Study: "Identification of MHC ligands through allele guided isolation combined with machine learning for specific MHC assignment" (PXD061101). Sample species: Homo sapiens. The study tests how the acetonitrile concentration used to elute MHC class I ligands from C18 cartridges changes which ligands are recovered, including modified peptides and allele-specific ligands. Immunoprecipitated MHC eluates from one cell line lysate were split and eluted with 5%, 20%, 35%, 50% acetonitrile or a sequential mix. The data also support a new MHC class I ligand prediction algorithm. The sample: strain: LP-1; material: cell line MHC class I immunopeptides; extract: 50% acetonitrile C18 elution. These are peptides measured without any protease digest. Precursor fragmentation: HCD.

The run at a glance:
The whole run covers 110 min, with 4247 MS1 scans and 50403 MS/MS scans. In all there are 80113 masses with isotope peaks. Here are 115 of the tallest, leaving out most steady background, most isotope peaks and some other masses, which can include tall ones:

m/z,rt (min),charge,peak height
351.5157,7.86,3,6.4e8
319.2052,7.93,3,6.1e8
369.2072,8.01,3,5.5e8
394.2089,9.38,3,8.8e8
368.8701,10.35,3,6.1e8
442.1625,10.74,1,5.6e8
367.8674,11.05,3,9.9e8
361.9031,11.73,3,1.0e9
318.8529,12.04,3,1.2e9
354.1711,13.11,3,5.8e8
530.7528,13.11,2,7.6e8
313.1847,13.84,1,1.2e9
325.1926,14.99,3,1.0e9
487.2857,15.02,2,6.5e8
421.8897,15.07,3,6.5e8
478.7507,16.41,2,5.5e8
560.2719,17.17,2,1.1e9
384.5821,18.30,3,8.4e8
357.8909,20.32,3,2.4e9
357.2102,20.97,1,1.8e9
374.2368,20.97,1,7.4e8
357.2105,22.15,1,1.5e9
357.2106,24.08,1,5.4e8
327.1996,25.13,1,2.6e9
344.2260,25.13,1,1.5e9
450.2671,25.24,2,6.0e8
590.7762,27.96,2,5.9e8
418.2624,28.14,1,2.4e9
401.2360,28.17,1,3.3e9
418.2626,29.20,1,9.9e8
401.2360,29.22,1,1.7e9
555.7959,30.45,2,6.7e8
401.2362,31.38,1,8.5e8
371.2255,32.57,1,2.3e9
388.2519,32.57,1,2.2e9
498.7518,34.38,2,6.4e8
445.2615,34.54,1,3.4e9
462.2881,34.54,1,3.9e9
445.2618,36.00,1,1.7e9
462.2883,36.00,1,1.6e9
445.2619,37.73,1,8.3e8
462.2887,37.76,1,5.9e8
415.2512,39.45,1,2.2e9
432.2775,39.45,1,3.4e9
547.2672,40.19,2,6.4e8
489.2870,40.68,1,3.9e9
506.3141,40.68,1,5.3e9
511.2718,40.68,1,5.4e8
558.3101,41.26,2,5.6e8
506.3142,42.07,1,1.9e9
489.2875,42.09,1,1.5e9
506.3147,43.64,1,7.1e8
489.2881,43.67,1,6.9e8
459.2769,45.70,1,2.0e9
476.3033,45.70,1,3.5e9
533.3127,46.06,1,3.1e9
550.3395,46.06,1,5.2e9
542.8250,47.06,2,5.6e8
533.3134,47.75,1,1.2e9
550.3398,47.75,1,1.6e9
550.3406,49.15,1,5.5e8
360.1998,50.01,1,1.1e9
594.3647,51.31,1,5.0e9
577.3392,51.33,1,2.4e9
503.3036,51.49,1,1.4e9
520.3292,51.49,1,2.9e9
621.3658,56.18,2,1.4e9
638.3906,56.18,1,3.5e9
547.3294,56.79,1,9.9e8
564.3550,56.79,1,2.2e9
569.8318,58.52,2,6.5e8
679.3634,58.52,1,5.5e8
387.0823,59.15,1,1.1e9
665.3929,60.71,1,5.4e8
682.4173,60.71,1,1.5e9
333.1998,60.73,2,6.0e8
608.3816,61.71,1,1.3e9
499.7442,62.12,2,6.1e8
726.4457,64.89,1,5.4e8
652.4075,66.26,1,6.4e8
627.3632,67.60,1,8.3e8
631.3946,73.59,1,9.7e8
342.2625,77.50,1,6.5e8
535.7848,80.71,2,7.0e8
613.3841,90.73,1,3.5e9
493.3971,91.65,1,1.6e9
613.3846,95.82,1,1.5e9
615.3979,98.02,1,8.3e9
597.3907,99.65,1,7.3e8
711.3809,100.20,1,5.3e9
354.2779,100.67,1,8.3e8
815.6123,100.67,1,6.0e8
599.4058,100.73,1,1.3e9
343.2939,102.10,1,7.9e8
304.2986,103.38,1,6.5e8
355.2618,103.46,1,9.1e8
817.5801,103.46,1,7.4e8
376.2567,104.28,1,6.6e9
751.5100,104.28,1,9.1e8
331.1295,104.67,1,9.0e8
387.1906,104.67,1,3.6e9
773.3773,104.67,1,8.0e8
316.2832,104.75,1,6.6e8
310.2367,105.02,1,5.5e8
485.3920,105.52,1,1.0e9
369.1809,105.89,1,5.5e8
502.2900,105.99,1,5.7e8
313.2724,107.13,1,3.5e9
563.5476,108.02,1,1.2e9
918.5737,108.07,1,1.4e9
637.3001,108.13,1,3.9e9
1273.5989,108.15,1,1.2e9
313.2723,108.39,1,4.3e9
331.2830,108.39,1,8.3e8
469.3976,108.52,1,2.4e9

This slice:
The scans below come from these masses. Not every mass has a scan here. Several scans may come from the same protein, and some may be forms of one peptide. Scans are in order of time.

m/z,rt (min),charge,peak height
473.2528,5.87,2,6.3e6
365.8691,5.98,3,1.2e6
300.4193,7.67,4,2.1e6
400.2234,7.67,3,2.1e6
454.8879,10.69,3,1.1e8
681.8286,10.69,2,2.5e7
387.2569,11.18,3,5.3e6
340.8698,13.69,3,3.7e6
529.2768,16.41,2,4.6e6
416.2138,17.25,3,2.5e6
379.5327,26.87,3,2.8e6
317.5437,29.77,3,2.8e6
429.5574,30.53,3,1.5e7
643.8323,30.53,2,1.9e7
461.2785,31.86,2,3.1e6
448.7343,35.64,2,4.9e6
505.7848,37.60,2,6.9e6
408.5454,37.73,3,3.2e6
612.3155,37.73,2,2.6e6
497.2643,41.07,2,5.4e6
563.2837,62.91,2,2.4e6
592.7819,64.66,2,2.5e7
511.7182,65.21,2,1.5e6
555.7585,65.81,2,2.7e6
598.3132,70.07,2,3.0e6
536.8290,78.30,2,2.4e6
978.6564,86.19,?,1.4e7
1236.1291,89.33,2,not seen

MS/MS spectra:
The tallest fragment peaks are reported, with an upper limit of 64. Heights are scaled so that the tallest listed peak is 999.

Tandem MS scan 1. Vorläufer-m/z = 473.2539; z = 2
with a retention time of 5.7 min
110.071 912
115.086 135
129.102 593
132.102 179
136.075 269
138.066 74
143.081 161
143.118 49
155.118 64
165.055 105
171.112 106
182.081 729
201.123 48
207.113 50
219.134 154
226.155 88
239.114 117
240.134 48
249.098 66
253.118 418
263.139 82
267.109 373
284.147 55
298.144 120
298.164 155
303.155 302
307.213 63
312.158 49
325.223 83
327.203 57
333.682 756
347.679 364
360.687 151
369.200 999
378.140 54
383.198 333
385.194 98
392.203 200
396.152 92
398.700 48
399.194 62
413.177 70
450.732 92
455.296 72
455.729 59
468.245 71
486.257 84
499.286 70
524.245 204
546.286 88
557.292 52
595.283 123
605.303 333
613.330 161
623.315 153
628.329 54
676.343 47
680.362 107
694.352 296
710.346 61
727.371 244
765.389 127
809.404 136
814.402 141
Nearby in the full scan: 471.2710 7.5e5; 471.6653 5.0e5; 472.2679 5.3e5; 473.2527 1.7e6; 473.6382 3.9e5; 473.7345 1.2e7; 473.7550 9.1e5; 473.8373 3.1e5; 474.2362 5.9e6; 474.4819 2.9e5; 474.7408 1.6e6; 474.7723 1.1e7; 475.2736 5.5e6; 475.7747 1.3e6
Ranked matches: {"KPVSSNNSL": "90%"}
Peaks accounted for: 132.102 (y1), 219.134 (y2), 226.155 (b2), 325.223 (b3), 499.286 (b5), 613.330 (b6), 727.371 (b7), 814.402 (b8), 201.123 (y2-H2O), 307.213 (b3-H2O), 298.164 (b6-H2O++), 710.346 (b7-NH3), 398.700 (b8-H2O++), 399.194 (b8-NH3++)
Likely co-fragmented peptide: HEEKVAAY (2+), giving 182.081 (y1), 253.118 (y2), 267.109 (b2), 396.152 (b3), 524.245 (b4), 623.315 (b5), 680.362 (y6), 694.352 (b6), 765.389 (b7), 809.404 (y7)

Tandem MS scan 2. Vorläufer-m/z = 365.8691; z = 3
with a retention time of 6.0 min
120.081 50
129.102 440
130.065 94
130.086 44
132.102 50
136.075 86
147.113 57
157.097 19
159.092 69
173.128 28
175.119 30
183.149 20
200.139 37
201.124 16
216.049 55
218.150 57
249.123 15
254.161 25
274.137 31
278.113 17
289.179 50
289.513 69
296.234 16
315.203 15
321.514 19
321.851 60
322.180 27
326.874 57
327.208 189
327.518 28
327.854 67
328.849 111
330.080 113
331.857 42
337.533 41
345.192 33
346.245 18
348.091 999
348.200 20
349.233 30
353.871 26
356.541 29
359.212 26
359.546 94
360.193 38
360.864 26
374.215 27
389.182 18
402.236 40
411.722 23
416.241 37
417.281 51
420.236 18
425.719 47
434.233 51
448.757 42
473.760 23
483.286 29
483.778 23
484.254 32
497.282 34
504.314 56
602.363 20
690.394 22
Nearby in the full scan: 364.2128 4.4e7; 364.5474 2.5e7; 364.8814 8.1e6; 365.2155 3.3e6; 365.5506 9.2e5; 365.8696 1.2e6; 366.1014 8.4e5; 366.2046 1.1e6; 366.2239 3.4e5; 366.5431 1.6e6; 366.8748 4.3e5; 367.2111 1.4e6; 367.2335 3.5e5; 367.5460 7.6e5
Ranked matches: {"KYNWSAKAK": "90%"}
Peaks accounted for: 147.113 (y1), 218.150 (y2), 346.245 (y3), 417.281 (y4), 504.314 (y5), 690.394 (y6), 484.254 (y8++), 129.102 (y1-H2O), 130.086 (y1-NH3), 200.139 (y2-H2O), 201.124 (y2-NH3), 389.182 (b3-NH3), 360.193 (parent-NH3+++), 136.075 (immonium Y), 159.092 (immonium W)

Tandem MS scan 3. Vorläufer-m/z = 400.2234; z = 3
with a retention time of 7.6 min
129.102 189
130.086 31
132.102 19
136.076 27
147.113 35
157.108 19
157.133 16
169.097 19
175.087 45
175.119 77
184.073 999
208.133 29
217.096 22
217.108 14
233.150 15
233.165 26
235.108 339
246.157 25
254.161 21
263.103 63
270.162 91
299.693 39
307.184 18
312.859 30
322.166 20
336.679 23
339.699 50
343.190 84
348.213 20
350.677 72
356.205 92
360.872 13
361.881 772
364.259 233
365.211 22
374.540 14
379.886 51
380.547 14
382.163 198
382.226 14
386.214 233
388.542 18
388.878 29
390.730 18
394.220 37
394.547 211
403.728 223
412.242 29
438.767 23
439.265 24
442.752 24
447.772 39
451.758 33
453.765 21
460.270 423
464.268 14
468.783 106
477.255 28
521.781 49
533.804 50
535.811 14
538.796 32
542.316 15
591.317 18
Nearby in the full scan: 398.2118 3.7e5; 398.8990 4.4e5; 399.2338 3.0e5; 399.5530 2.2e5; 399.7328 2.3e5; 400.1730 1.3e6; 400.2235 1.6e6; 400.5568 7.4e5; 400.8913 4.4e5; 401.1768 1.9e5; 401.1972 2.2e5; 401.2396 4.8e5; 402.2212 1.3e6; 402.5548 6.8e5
Ranked matches: {"DFLQRHRAR": "99%"}
Peaks accounted for: 175.119 (y1), 246.157 (y2), 270.162 (y4++), 348.213 (y5++), 412.242 (y6++), 468.783 (y7++), 312.859 (y7+++), 542.316 (y8++), 361.881 (y8+++), 263.103 (b2), 477.255 (b7++), 157.108 (y1-H2O), 339.699 (y5-NH3++), 403.728 (y6-NH3++), 460.270 (y7-NH3++), 533.804 (y8-NH3++), 322.166 (b5-NH3++), 235.108 (a2), 394.220 (parent-H2O+++), 394.547 (parent-NH3+++)

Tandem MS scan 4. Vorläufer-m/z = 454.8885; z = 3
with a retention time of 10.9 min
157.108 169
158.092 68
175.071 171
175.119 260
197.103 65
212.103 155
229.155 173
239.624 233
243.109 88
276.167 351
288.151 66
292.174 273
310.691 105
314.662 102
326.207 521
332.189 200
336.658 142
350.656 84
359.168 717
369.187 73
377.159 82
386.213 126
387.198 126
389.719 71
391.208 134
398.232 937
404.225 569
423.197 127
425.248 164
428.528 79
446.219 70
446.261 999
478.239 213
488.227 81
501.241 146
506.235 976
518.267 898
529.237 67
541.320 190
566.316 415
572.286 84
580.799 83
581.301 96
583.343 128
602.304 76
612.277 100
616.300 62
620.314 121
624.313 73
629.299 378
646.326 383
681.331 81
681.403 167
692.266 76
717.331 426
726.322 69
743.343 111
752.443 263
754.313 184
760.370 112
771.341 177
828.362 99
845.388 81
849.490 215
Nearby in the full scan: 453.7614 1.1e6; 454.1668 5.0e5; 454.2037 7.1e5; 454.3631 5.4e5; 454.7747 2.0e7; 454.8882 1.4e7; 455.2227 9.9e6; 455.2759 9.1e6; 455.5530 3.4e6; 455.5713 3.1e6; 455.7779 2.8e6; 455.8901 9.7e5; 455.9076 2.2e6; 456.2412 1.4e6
Ranked matches: {"DSRFPNQNQTR": "99%"}
Peaks accounted for: 175.119 (y1), 276.167 (y2), 404.225 (y3), 518.267 (y4), 646.326 (y5), 760.370 (y6), 580.799 (y9++), 624.313 (y10++), 359.168 (b3), 506.235 (b4), 717.331 (b6), 845.388 (b7), 423.197 (b7++), 157.108 (y1-H2O), 158.092 (y1-NH3), 386.213 (y3-H2O), 387.198 (y3-NH3), 501.241 (y4-NH3), 629.299 (y5-NH3), 314.662 (y5-H2O++), 743.343 (y6-NH3), 572.286 (y9-NH3++), 488.227 (b4-H2O), 350.656 (b6-NH3++), 828.362 (b7-NH3), 175.071 (a2), 478.239 (a4), 212.103 (internal PN), 243.109 (internal NQ), 391.208 (internal SRF), 581.301 (y9++ isotope)

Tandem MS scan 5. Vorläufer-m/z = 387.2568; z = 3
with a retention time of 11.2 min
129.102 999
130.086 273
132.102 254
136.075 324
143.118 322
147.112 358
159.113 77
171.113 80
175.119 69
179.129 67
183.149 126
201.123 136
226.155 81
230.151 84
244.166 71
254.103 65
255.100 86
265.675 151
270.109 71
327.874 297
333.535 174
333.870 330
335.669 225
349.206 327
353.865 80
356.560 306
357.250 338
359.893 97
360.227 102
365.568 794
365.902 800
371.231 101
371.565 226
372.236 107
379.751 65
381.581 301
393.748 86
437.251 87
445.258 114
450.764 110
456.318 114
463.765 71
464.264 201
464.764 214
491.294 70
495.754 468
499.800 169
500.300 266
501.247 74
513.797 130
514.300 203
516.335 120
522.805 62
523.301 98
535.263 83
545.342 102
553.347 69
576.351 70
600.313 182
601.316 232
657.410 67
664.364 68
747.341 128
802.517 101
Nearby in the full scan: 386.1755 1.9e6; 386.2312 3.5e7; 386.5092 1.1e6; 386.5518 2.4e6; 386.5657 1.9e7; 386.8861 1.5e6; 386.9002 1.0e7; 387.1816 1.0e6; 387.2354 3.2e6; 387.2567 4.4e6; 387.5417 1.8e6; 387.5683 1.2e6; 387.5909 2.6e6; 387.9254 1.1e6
Ranked matches: {"KTKFAKVPLK": "99%"}
Peaks accounted for: 147.112 (y1), 357.250 (y3), 179.129 (y3++), 456.318 (y4), 802.517 (y7), 516.335 (y9++), 230.151 (b2), 576.351 (b5), 129.102 (y1-H2O), 130.086 (y1-NH3), 171.113 (b3-NH3++), 393.748 (b7-NH3++), 381.581 (parent-NH3+++)

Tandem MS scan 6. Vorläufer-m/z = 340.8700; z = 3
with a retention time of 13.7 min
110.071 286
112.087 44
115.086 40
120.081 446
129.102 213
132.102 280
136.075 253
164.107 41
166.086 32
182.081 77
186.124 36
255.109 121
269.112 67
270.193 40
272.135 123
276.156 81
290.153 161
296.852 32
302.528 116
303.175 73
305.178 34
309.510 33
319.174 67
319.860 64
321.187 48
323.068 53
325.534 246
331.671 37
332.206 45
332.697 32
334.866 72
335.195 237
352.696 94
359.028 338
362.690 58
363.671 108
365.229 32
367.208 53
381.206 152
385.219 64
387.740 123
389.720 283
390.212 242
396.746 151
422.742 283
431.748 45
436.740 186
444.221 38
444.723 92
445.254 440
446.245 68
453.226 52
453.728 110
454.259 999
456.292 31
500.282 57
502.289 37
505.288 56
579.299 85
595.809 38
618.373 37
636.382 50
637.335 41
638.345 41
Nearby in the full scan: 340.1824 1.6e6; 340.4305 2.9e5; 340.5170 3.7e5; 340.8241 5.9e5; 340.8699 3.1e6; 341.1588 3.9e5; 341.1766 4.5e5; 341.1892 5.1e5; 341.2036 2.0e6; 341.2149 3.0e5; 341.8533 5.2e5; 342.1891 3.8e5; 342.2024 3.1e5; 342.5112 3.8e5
Ranked matches: {"DRIYRGKL": "90%"}
Peaks accounted for: 132.102 (y1), 636.382 (y5), 302.528 (y7+++), 272.135 (b2), 385.219 (b3), 352.696 (b5++), 381.206 (b6++), 445.254 (b7++), 456.292 (y4-NH3), 255.109 (b2-NH3), 367.208 (b3-H2O), 436.740 (b7-NH3++), 334.866 (parent-H2O+++), 335.195 (parent-NH3+++), 505.288 (internal YRGK), 112.087 (immonium R-NH3), 136.075 (immonium Y)

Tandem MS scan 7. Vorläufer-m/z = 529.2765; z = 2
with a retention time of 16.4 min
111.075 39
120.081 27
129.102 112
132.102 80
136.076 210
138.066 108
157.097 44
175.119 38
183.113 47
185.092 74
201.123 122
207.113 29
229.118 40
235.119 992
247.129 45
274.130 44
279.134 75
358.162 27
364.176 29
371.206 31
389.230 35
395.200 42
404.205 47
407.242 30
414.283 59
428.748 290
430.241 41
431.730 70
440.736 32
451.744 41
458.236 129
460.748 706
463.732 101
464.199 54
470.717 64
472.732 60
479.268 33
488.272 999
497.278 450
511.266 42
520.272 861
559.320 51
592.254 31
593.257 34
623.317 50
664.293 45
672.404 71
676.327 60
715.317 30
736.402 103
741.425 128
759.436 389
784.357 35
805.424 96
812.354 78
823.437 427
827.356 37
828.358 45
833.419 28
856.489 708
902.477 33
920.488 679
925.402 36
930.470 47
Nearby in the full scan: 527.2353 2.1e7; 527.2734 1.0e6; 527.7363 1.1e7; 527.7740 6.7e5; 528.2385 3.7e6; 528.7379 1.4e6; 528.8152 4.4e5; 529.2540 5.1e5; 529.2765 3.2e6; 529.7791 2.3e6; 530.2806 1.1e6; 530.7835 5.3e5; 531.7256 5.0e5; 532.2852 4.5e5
Ranked matches: {"HPSIM[Oxidation]RSTL": "99%"}
Peaks accounted for: 132.102 (y1), 623.317 (y5), 736.402 (y6), 823.437 (y7), 920.488 (y8), 460.748 (y8++), 235.119 (b2), 463.732 (b8++), 559.320 (y5-CH4SO), 672.404 (y6-CH4SO), 759.436 (y7-CH4SO), 805.424 (y7-H2O), 856.489 (y8-CH4SO), 902.477 (y8-H2O), 428.748 (y8-CH4SO++), 451.744 (y8-H2O++), 404.205 (b7-H2O++), 497.278 (parent-CH4SO++), 520.272 (parent-H2O++), 157.097 (internal PS-CO), 183.113 (internal SI-H2O), 185.092 (internal PS), 201.123 (internal SI)

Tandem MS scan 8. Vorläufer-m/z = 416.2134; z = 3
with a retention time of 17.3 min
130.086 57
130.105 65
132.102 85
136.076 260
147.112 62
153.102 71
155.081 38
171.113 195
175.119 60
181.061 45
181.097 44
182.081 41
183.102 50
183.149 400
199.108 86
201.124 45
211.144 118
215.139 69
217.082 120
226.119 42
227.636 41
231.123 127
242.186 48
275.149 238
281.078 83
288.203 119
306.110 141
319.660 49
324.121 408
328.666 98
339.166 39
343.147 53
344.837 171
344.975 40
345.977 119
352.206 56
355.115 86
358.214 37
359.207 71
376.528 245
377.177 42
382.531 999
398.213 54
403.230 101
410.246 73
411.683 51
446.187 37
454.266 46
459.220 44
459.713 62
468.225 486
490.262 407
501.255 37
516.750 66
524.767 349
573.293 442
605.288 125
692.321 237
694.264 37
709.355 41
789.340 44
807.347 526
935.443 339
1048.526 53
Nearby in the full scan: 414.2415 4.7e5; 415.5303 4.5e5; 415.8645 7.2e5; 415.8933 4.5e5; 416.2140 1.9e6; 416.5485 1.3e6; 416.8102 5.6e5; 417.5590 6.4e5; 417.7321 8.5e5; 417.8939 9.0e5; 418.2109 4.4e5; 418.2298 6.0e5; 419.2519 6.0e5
Ranked matches: {"TPIKDSDSDRL": "99%"}
Peaks accounted for: 132.102 (y1), 288.203 (y2), 403.230 (y3), 490.262 (y4), 605.288 (y5), 692.321 (y6), 807.347 (y7), 935.443 (y8), 468.225 (y8++), 1048.526 (y9), 524.767 (y9++), 573.293 (y10++), 382.531 (y10+++), 199.108 (b2), 789.340 (y7-H2O), 459.220 (y8-H2O++), 459.713 (y8-NH3++), 181.097 (b2-H2O), 171.113 (a2), 183.149 (internal PI-CO), 211.144 (internal PI), 242.186 (internal IK), 446.187 (internal KDSD), 454.266 (internal PIKD)

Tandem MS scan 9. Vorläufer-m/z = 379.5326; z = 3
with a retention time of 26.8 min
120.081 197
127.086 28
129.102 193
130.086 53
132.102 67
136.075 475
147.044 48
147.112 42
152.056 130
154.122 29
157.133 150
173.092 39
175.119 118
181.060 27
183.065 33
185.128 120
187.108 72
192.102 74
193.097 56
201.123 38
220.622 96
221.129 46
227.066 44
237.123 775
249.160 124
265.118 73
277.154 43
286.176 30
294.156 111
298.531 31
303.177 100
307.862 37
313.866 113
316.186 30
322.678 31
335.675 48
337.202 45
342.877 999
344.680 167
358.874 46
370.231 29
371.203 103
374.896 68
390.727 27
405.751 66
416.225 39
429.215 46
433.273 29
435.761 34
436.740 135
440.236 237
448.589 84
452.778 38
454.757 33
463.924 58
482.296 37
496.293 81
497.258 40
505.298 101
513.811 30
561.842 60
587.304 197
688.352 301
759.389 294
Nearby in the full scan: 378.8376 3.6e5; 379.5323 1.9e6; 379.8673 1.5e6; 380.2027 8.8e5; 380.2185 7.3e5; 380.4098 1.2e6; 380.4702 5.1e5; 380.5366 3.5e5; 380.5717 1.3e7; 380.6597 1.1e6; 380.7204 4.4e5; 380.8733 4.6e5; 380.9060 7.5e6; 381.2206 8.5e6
Ranked matches: {"TYLATFHQR": "99%"}
Peaks accounted for: 175.119 (y1), 303.177 (y2), 440.236 (y3), 220.622 (y3++), 587.304 (y4), 294.156 (y4++), 688.352 (y5), 344.680 (y5++), 759.389 (y6), 436.740 (y7++), 265.118 (b2), 335.675 (y5-H2O++), 237.123 (a2), 157.133 (internal LA-CO), 173.092 (internal AT), 185.128 (internal LA), 249.160 (internal YL-CO), 277.154 (internal YL), 286.176 (internal LAT), 120.081 (immonium F), 136.075 (immonium Y)

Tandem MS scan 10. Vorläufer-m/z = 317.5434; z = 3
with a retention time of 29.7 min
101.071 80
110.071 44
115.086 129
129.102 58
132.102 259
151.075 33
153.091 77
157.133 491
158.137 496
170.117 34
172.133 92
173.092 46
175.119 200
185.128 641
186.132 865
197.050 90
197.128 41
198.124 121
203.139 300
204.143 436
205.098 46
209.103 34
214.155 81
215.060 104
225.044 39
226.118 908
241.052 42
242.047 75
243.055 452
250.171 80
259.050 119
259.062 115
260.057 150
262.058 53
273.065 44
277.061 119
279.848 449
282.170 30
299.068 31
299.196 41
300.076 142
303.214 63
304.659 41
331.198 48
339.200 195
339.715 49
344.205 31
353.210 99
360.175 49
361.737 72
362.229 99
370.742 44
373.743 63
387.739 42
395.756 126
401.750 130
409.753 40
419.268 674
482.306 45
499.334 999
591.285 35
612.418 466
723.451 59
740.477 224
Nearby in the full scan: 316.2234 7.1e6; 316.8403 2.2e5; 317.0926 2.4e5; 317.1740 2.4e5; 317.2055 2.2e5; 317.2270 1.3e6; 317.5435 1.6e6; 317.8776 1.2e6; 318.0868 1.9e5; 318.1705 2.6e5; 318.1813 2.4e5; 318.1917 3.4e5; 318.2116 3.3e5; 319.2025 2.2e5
Ranked matches: {"IPQIPVKR": "99%"}
Peaks accounted for: 175.119 (y1), 303.214 (y2), 499.334 (y4), 250.171 (y4++), 612.418 (y5), 740.477 (y6), 370.742 (y6++), 419.268 (y7++), 279.848 (y7+++), 339.200 (b3), 482.306 (y4-NH3), 723.451 (y6-NH3), 362.229 (y6-NH3++), 101.071 (immonium Q)

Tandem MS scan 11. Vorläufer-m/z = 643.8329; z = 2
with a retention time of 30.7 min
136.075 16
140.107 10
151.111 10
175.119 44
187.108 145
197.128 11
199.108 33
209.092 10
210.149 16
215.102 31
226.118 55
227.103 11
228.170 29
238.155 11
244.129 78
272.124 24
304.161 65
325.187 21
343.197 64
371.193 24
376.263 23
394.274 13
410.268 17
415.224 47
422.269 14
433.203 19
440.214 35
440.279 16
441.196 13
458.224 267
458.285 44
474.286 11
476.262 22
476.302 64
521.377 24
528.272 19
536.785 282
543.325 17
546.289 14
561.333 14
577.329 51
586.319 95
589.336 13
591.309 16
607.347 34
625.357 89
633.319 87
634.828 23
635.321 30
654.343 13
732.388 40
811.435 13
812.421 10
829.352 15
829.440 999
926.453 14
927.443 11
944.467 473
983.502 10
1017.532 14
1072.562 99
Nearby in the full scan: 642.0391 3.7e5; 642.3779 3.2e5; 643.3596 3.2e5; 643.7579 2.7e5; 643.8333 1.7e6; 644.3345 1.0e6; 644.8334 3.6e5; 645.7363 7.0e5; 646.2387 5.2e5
Ranked matches: {"DVKDPVSIEER": "99%"}
Peaks accounted for: 175.119 (y1), 304.161 (y2), 433.203 (y3), 546.289 (y4), 633.319 (y5), 732.388 (y6), 829.440 (y7), 415.224 (y7++), 944.467 (y8), 1072.562 (y9), 536.785 (y9++), 586.319 (y10++), 215.102 (b2), 343.197 (b3), 458.224 (b4), 654.343 (b6), 371.193 (b7++), 983.502 (b9), 528.272 (y4-H2O), 811.435 (y7-H2O), 812.421 (y7-NH3), 926.453 (y8-H2O), 927.443 (y8-NH3), 325.187 (b3-H2O), 440.214 (b4-H2O), 441.196 (b4-NH3), 187.108 (a2), 634.828 (parent-H2O++), 635.321 (parent-NH3++), 197.128 (internal PV), 228.170 (internal VK), 244.129 (internal KD)

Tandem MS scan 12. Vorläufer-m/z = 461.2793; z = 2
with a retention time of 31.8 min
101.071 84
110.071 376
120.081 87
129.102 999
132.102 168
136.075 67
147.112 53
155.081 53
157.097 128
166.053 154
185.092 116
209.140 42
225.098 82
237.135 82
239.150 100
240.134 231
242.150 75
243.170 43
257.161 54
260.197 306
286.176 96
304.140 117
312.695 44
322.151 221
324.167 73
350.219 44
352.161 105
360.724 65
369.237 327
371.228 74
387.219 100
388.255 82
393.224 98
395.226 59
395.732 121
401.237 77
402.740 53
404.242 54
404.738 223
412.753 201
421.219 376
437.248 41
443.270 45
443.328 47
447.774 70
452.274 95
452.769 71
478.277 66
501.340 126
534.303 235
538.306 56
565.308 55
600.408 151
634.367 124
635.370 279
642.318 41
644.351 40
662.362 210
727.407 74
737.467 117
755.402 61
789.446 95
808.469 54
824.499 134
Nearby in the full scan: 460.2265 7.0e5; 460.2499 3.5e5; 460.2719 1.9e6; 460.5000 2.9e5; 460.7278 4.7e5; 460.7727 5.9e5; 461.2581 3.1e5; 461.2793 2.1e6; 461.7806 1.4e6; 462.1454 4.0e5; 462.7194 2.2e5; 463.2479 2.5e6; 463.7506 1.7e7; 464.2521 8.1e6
Ranked matches: {"PSHVIQKL": "99%"}
Peaks accounted for: 132.102 (y1), 260.197 (y2), 388.255 (y3), 501.340 (y4), 600.408 (y5), 737.467 (y6), 369.237 (y6++), 824.499 (y7), 412.753 (y7++), 185.092 (b2), 322.151 (b3), 421.219 (b4), 534.303 (b5), 662.362 (b6), 395.732 (b7++), 243.170 (y2-NH3), 371.228 (y3-NH3), 360.724 (y6-NH3++), 404.242 (y7-NH3++), 304.140 (b3-H2O), 644.351 (b6-H2O), 387.219 (b7-NH3++), 157.097 (a2), 393.224 (a4), 634.367 (a6), 452.274 (parent-H2O++), 452.769 (parent-NH3++), 209.140 (internal HV-CO), 225.098 (internal SH), 237.135 (internal HV), 242.150 (internal IQ), 257.161 (internal QK), 324.167 (internal SHV), 350.219 (internal HVI), 437.248 (internal SHVI), 478.277 (internal HVIQ), 101.071 (immonium Q), 110.071 (immonium H)

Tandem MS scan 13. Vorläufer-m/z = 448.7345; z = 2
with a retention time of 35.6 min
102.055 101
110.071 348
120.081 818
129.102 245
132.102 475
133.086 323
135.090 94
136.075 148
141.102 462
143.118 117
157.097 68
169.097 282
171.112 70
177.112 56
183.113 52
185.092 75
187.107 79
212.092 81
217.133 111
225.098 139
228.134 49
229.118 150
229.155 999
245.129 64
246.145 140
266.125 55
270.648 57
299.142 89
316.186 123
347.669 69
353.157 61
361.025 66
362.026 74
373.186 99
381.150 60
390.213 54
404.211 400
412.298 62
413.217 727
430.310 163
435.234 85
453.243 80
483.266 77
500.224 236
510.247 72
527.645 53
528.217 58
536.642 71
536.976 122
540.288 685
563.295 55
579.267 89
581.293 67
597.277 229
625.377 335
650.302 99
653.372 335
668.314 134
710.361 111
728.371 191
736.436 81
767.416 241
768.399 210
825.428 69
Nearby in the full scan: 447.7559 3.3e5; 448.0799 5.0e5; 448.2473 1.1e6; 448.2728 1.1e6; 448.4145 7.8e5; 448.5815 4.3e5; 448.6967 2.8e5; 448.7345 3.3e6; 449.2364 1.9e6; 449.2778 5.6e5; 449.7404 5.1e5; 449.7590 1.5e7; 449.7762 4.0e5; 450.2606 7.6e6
Ranked matches: {"APFQHSPL": "99%"}
Peaks accounted for: 132.102 (y1), 229.155 (y2), 316.186 (y3), 453.243 (y4), 728.371 (y6), 825.428 (y7), 413.217 (y7++), 169.097 (b2), 668.314 (b6), 435.234 (y4-H2O), 563.295 (y5-H2O), 710.361 (y6-H2O), 404.211 (y7-H2O++), 650.302 (b6-H2O), 141.102 (a2), 157.097 (internal SP-CO), 185.092 (internal SP), 217.133 (internal PF-CO), 225.098 (internal HS), 245.129 (internal PF), 266.125 (internal QH), 353.157 (internal QHS), 373.186 (internal PFQ), 500.224 (internal FQHS), 510.247 (internal PFQH), 597.277 (internal PFQHS), 110.071 (immonium H), 120.081 (immonium F)

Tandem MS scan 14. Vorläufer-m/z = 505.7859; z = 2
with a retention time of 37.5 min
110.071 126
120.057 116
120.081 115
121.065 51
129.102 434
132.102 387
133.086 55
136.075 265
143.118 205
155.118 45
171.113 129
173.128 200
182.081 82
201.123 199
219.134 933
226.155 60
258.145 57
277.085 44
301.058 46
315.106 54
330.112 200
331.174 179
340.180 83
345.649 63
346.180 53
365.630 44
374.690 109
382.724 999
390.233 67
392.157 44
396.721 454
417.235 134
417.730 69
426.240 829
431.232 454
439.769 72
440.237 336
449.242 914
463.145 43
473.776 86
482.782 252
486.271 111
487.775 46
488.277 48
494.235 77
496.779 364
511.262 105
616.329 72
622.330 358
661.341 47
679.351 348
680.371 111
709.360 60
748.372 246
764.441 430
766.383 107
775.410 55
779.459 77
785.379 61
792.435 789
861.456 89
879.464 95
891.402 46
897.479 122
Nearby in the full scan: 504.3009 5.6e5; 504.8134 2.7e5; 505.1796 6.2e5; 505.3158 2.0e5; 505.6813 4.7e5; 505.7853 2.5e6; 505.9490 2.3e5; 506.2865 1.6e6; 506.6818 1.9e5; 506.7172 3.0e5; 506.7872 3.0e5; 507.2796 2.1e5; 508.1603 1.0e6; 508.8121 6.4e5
Ranked matches: {"[Gln->pyro-Glu]-QPREKGLSL": "98%"}
Peaks accounted for: 132.102 (y1), 219.134 (y2), 494.235 (b4), 622.330 (b5), 679.351 (b6), 340.180 (b6++), 792.435 (b7), 396.721 (b7++), 879.464 (b8), 440.237 (b8++), 201.123 (y2-H2O), 661.341 (b6-H2O), 331.174 (b6-H2O++), 775.410 (b7-NH3), 861.456 (b8-H2O), 431.232 (b8-H2O++), 764.441 (a7), 496.779 (parent-H2O++), 143.118 (internal GL-CO), 171.113 (internal GL), 258.145 (internal EK)

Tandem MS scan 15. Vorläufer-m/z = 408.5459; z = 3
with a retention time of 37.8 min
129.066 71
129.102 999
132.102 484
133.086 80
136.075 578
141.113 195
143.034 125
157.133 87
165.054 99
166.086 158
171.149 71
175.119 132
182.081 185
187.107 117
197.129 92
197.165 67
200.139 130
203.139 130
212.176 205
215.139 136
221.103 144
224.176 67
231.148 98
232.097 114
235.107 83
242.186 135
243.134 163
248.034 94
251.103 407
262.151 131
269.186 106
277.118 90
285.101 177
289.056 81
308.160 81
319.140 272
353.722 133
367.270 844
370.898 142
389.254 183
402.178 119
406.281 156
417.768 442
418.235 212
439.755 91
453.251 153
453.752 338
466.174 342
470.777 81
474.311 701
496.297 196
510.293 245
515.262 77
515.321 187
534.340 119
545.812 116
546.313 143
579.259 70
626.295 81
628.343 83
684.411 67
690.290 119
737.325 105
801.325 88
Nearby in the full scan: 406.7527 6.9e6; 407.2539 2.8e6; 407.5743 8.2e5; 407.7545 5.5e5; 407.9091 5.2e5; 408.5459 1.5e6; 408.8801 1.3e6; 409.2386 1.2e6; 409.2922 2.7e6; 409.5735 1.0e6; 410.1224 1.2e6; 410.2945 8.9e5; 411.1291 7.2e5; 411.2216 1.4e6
Ranked matches: {"KLFQQIM[Oxidation]HY": "99%"}
Peaks accounted for: 182.081 (y1), 319.140 (y2), 466.174 (y3), 579.259 (y4), 242.186 (b2), 389.254 (b3), 453.251 (b7++), 402.178 (y3-CH4SO), 515.262 (y4-CH4SO), 690.290 (y5-NH3), 224.176 (b2-H2O), 628.343 (b5-NH3), 136.075 (immonium Y)

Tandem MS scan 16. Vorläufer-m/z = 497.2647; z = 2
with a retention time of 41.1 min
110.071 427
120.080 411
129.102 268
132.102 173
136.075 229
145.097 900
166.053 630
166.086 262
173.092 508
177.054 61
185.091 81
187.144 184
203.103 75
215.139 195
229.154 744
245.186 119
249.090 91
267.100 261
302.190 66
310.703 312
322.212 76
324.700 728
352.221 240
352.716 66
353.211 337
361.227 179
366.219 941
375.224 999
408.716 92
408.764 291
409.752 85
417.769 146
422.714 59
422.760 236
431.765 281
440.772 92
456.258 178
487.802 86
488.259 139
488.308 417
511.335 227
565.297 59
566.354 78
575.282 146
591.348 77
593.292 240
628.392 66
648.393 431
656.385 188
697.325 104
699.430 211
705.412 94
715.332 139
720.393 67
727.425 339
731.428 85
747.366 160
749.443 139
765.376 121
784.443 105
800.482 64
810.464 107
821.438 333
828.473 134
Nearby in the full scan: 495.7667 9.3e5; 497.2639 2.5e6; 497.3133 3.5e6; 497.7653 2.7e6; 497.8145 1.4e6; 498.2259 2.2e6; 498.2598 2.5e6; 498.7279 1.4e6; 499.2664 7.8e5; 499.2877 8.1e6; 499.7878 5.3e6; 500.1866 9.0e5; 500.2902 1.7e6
Ranked matches: {"TATEKSFPL": "99%"}
Peaks accounted for: 132.102 (y1), 229.154 (y2), 591.348 (y5), 720.393 (y6), 821.438 (y7), 173.092 (b2), 765.376 (b7), 747.366 (b7-H2O), 422.714 (b8-H2O++), 145.097 (a2), 488.259 (parent-H2O++), 120.080 (immonium F)

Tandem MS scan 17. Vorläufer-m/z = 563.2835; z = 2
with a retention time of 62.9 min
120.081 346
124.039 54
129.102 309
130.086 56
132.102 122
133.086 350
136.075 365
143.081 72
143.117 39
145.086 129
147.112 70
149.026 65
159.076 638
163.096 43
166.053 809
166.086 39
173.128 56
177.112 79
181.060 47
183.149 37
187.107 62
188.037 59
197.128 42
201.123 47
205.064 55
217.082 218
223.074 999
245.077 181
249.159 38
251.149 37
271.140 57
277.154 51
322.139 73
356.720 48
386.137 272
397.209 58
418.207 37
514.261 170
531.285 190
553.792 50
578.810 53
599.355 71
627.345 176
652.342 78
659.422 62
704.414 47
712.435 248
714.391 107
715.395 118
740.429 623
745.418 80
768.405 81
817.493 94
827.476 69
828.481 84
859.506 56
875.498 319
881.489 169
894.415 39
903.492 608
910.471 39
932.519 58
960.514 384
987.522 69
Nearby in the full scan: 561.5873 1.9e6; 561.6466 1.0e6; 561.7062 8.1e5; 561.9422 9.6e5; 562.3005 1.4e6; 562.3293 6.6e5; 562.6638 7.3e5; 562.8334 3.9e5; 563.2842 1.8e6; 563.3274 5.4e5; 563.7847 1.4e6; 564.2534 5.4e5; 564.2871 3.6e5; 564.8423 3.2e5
Ranked matches: {"DELRLLYGM[Oxidation]": "99%"}
Peaks accounted for: 166.053 (y1), 223.074 (y2), 386.137 (y3), 768.405 (y6), 881.489 (y7), 245.077 (b2), 514.261 (b4), 627.345 (b5), 740.429 (b6), 903.492 (b7), 960.514 (b8), 159.076 (y2-CH4SO), 205.064 (y2-H2O), 322.139 (y3-CH4SO), 817.493 (y7-CH4SO), 217.082 (a2), 712.435 (a6), 875.498 (a7), 932.519 (a8), 531.285 (parent-CH4SO++), 249.159 (internal LY-CO), 277.154 (internal LY), 136.075 (immonium Y)

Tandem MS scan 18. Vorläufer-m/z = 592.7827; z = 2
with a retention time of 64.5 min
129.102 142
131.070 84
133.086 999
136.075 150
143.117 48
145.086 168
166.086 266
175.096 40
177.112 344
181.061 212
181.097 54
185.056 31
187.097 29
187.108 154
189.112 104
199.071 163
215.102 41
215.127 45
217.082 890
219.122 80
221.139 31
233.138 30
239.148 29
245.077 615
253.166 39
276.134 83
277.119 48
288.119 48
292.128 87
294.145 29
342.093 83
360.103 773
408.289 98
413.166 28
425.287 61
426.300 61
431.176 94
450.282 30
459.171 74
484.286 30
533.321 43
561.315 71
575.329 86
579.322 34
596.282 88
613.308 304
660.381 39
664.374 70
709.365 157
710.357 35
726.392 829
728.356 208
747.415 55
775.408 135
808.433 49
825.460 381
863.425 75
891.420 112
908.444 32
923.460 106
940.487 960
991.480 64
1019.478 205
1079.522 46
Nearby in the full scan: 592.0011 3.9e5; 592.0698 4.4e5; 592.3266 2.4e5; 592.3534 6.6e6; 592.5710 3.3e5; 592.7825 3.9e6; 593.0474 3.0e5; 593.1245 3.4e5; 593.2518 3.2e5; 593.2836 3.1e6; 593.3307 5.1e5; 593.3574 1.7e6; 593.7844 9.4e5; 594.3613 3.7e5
Ranked matches: {"DEDVLRYQF": "99%"}
Peaks accounted for: 166.086 (y1), 294.145 (y2), 613.308 (y4), 726.392 (y5), 825.460 (y6), 940.487 (y7), 245.077 (b2), 360.103 (b3), 459.171 (b4), 728.356 (b6), 891.420 (b7), 1019.478 (b8), 276.134 (y2-H2O), 277.119 (y2-NH3), 596.282 (y4-NH3), 709.365 (y5-NH3), 808.433 (y6-NH3), 923.460 (y7-NH3), 342.093 (b3-H2O), 217.082 (a2), 431.176 (a4), 863.425 (a7), 991.480 (a8), 187.108 (internal DV-CO), 215.102 (internal DV), 292.128 (internal YQ), 484.286 (internal DVLR), 561.315 (internal LRYQ), 136.075 (immonium Y)

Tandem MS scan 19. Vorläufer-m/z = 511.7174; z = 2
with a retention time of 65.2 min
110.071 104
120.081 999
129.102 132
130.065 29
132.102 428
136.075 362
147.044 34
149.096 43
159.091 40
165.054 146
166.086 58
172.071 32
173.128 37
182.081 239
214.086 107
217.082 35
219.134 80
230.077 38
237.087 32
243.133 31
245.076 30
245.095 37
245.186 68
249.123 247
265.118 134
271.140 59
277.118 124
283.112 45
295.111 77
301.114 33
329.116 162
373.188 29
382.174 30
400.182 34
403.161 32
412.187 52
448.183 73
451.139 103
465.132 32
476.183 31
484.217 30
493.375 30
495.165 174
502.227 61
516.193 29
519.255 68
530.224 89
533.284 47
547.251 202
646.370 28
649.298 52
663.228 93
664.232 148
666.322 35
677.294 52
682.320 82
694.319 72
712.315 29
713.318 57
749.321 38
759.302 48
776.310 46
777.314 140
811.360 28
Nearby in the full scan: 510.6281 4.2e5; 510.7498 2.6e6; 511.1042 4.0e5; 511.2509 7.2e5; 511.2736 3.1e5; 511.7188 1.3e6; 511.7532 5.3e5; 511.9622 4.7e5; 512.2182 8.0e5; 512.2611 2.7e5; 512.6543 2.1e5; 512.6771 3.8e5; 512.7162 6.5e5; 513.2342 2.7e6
Ranked matches: {"FEGNVFM[Oxidation]Y": "99%"}
Peaks accounted for: 182.081 (y1), 329.116 (y2), 476.183 (y3), 277.118 (b2), 448.183 (b4), 547.251 (b5), 694.319 (b6), 265.118 (y2-CH4SO), 412.187 (y3-CH4SO), 682.320 (y6-CH4SO), 811.360 (y7-CH4SO), 530.224 (b5-NH3), 677.294 (b6-NH3), 249.123 (a2), 519.255 (a5), 666.322 (a6), 172.071 (internal GN), 271.140 (internal GNV), 295.111 (internal FM[Oxidation]), 301.114 (internal EGN), 400.182 (internal EGNV), 120.081 (immonium F), 136.075 (immonium Y)

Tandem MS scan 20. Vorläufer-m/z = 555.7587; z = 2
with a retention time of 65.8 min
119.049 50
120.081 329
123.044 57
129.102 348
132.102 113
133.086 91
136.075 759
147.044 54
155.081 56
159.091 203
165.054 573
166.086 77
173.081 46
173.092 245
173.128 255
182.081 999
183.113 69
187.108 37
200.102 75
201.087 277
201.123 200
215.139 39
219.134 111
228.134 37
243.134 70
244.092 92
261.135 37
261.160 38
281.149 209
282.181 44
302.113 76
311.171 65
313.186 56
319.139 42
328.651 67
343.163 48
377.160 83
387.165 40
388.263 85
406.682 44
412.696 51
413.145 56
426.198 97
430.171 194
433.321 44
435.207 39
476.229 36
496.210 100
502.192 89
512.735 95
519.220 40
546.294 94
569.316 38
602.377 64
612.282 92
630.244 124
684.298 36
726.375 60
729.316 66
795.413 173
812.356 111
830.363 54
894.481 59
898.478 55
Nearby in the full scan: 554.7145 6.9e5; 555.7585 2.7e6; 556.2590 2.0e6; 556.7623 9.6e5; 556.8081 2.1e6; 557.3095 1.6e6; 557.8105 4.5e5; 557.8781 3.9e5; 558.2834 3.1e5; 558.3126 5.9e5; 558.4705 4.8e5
Ranked matches: {"AEWDQVTVY": "98%"}
Peaks accounted for: 182.081 (y1), 281.149 (y2), 201.087 (b2), 387.165 (b3), 502.192 (b4), 630.244 (b5), 729.316 (b6), 830.363 (b7), 812.356 (b7-H2O), 173.092 (a2), 343.163 (internal DQV), 430.171 (internal WDQ), 136.075 (immonium Y), 159.091 (immonium W)

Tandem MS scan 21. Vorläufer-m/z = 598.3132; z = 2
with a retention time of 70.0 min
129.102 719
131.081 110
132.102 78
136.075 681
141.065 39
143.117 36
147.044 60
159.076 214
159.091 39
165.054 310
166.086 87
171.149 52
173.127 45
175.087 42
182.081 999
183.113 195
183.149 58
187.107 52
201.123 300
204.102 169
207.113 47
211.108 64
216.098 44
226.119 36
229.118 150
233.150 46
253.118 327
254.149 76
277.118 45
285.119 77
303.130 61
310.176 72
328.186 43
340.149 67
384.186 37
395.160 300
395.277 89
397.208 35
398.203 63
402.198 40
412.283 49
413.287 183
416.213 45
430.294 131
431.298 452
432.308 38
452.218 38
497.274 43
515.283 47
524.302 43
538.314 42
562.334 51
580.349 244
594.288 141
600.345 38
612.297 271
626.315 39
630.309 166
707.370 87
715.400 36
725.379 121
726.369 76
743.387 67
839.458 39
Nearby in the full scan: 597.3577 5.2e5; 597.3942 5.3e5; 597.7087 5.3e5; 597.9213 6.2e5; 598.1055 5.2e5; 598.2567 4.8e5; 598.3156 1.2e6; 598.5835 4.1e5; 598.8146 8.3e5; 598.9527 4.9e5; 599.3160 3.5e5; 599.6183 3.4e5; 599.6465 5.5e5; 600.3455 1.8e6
Ranked matches: {"EVVSNTILSAY": "99%"}
Peaks accounted for: 182.081 (y1), 253.118 (y2), 340.149 (y3), 229.118 (b2), 328.186 (b3), 630.309 (b6), 743.387 (b7), 211.108 (b2-H2O), 310.176 (b3-H2O), 397.208 (b4-H2O), 612.297 (b6-H2O), 725.379 (b7-H2O), 726.369 (b7-NH3), 839.458 (b8-NH3), 201.123 (a2), 715.400 (a7), 131.081 (internal SA-CO), 141.065 (internal SA-H2O), 159.076 (internal SA), 187.107 (internal VS), 216.098 (internal NT), 285.119 (internal SNT-H2O), 303.130 (internal SNT), 402.198 (internal VSNT), 416.213 (internal SNTI), 136.075 (immonium Y)

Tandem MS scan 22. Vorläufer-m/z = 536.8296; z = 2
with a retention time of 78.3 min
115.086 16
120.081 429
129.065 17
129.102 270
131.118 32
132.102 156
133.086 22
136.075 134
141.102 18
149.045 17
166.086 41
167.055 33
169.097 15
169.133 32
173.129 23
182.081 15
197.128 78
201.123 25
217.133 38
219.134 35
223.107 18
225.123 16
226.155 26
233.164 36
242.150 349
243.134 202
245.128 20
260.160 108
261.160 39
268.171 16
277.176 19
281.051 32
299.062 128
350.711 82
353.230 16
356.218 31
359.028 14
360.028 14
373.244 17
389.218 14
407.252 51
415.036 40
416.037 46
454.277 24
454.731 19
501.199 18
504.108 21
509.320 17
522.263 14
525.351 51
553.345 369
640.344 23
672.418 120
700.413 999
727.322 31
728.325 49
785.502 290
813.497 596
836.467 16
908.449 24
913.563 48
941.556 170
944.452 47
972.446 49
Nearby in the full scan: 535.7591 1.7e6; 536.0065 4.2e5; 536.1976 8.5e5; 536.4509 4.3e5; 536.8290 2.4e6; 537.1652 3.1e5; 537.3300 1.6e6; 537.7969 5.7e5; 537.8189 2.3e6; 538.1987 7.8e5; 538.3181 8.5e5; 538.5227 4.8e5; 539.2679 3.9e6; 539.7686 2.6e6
Ranked matches: {"RPVTVFLQL": "99%"}
Peaks accounted for: 132.102 (y1), 260.160 (y2), 373.244 (y3), 353.230 (b3), 454.277 (b4), 553.345 (b5), 277.176 (b5++), 700.413 (b6), 350.711 (b6++), 813.497 (b7), 407.252 (b7++), 941.556 (b8), 242.150 (y2-H2O), 243.134 (y2-NH3), 356.218 (y3-NH3), 268.171 (b5-H2O++), 525.351 (a5), 672.418 (a6), 785.502 (a7), 913.563 (a8), 169.133 (internal PV-CO), 173.129 (internal VT-CO), 197.128 (internal PV), 201.123 (internal VT), 233.164 (internal FL-CO), 261.160 (internal FL), 389.218 (internal FLQ), 120.081 (immonium F)

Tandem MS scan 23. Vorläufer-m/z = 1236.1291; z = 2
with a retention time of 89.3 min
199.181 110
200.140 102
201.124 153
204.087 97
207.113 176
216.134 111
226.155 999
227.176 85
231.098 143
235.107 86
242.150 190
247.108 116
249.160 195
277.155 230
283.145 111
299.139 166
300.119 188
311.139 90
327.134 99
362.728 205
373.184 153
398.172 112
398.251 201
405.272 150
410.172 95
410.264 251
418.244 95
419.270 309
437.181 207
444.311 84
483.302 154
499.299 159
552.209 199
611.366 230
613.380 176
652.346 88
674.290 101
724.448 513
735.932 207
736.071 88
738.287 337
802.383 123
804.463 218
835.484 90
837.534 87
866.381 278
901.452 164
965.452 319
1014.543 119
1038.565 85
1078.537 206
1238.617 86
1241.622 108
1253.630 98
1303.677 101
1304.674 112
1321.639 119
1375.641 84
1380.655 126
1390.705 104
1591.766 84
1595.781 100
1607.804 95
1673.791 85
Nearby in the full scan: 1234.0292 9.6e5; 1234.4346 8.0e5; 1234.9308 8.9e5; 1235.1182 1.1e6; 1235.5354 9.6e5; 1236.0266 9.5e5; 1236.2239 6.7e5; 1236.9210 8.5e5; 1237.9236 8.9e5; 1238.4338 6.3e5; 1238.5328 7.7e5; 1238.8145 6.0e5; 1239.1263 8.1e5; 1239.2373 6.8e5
Ranked matches: not identified

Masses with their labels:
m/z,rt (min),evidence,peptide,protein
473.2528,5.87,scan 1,KPVSSNNSL,MCM3AP
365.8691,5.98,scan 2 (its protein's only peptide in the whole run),KYNWSAKAK,RPL37 (rests on one peptide)
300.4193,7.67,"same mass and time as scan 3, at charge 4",DFLQRHRAR,JAK3
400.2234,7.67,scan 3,DFLQRHRAR,JAK3
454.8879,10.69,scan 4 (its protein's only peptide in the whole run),DSRFPNQNQTR,COX6B1 (rests on one peptide)
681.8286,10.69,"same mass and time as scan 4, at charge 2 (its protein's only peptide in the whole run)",DSRFPNQNQTR,COX6B1 (rests on one peptide)
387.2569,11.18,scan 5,KTKFAKVPLK,LAS1L
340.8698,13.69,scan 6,DRIYRGKL,LRP1B
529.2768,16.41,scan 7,HPSIM[Oxidation]RSTL,LRP1B
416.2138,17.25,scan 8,TPIKDSDSDRL,EYA1
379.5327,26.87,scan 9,TYLATFHQR,EIF3B
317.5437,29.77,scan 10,IPQIPVKR,YTHDC2
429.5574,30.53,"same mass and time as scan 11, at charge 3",DVKDPVSIEER,EIF3B
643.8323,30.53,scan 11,DVKDPVSIEER,EIF3B
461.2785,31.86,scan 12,PSHVIQKL,POLI
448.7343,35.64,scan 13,APFQHSPL,MCM3AP
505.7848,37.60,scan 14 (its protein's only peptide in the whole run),[Gln->pyro-Glu]-QPREKGLSL,CCNG2 (rests on one peptide)
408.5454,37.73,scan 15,KLFQQIM[Oxidation]HY,VPS11
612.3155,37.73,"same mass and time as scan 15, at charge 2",KLFQQIM[Oxidation]HY,VPS11
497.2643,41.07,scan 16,TATEKSFPL,NEURL4
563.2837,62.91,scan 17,DELRLLYGM[Oxidation],LAS1L
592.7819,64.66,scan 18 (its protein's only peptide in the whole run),DEDVLRYQF,PPIL2 (rests on one peptide)
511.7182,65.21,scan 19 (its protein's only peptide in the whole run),FEGNVFM[Oxidation]Y,TMEM30A (rests on one peptide)
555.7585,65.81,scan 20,AEWDQVTVY,LAS1L
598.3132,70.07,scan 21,EVVSNTILSAY,NEURL4
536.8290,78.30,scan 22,RPVTVFLQL,NFKB2
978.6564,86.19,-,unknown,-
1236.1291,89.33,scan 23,unknown,-

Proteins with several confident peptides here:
- Scans 1 and 13: 2 peptides of Germinal-center associated nuclear protein (MCM3AP, O60318). These scans cover residues 211-219 and 533-540 of its 1980 residues.
- Scans 5, 17 and 20: 3 peptides of Ribosomal biogenesis protein LAS1L (LAS1L, Q9Y4W2). These scans cover residues 49-57, 109-117 and 130-139 of its 734 residues.
- Scans 6 and 7: 2 peptides of Low-density lipoprotein receptor-related protein 1B (LRP1B, Q9NZR2). These scans cover residues 1310-1317 and 2341-2349 of its 4599 residues.
- Scans 9 and 11: 2 peptides of Eukaryotic translation initiation factor 3 subunit B (EIF3B, P55884). These scans cover residues 322-332 and 347-355 of its 814 residues.
- Scans 16 and 21: 2 peptides of Neuralized-like protein 4 (NEURL4, Q96JN8). These scans cover residues 273-283 and 897-905 of its 1562 residues.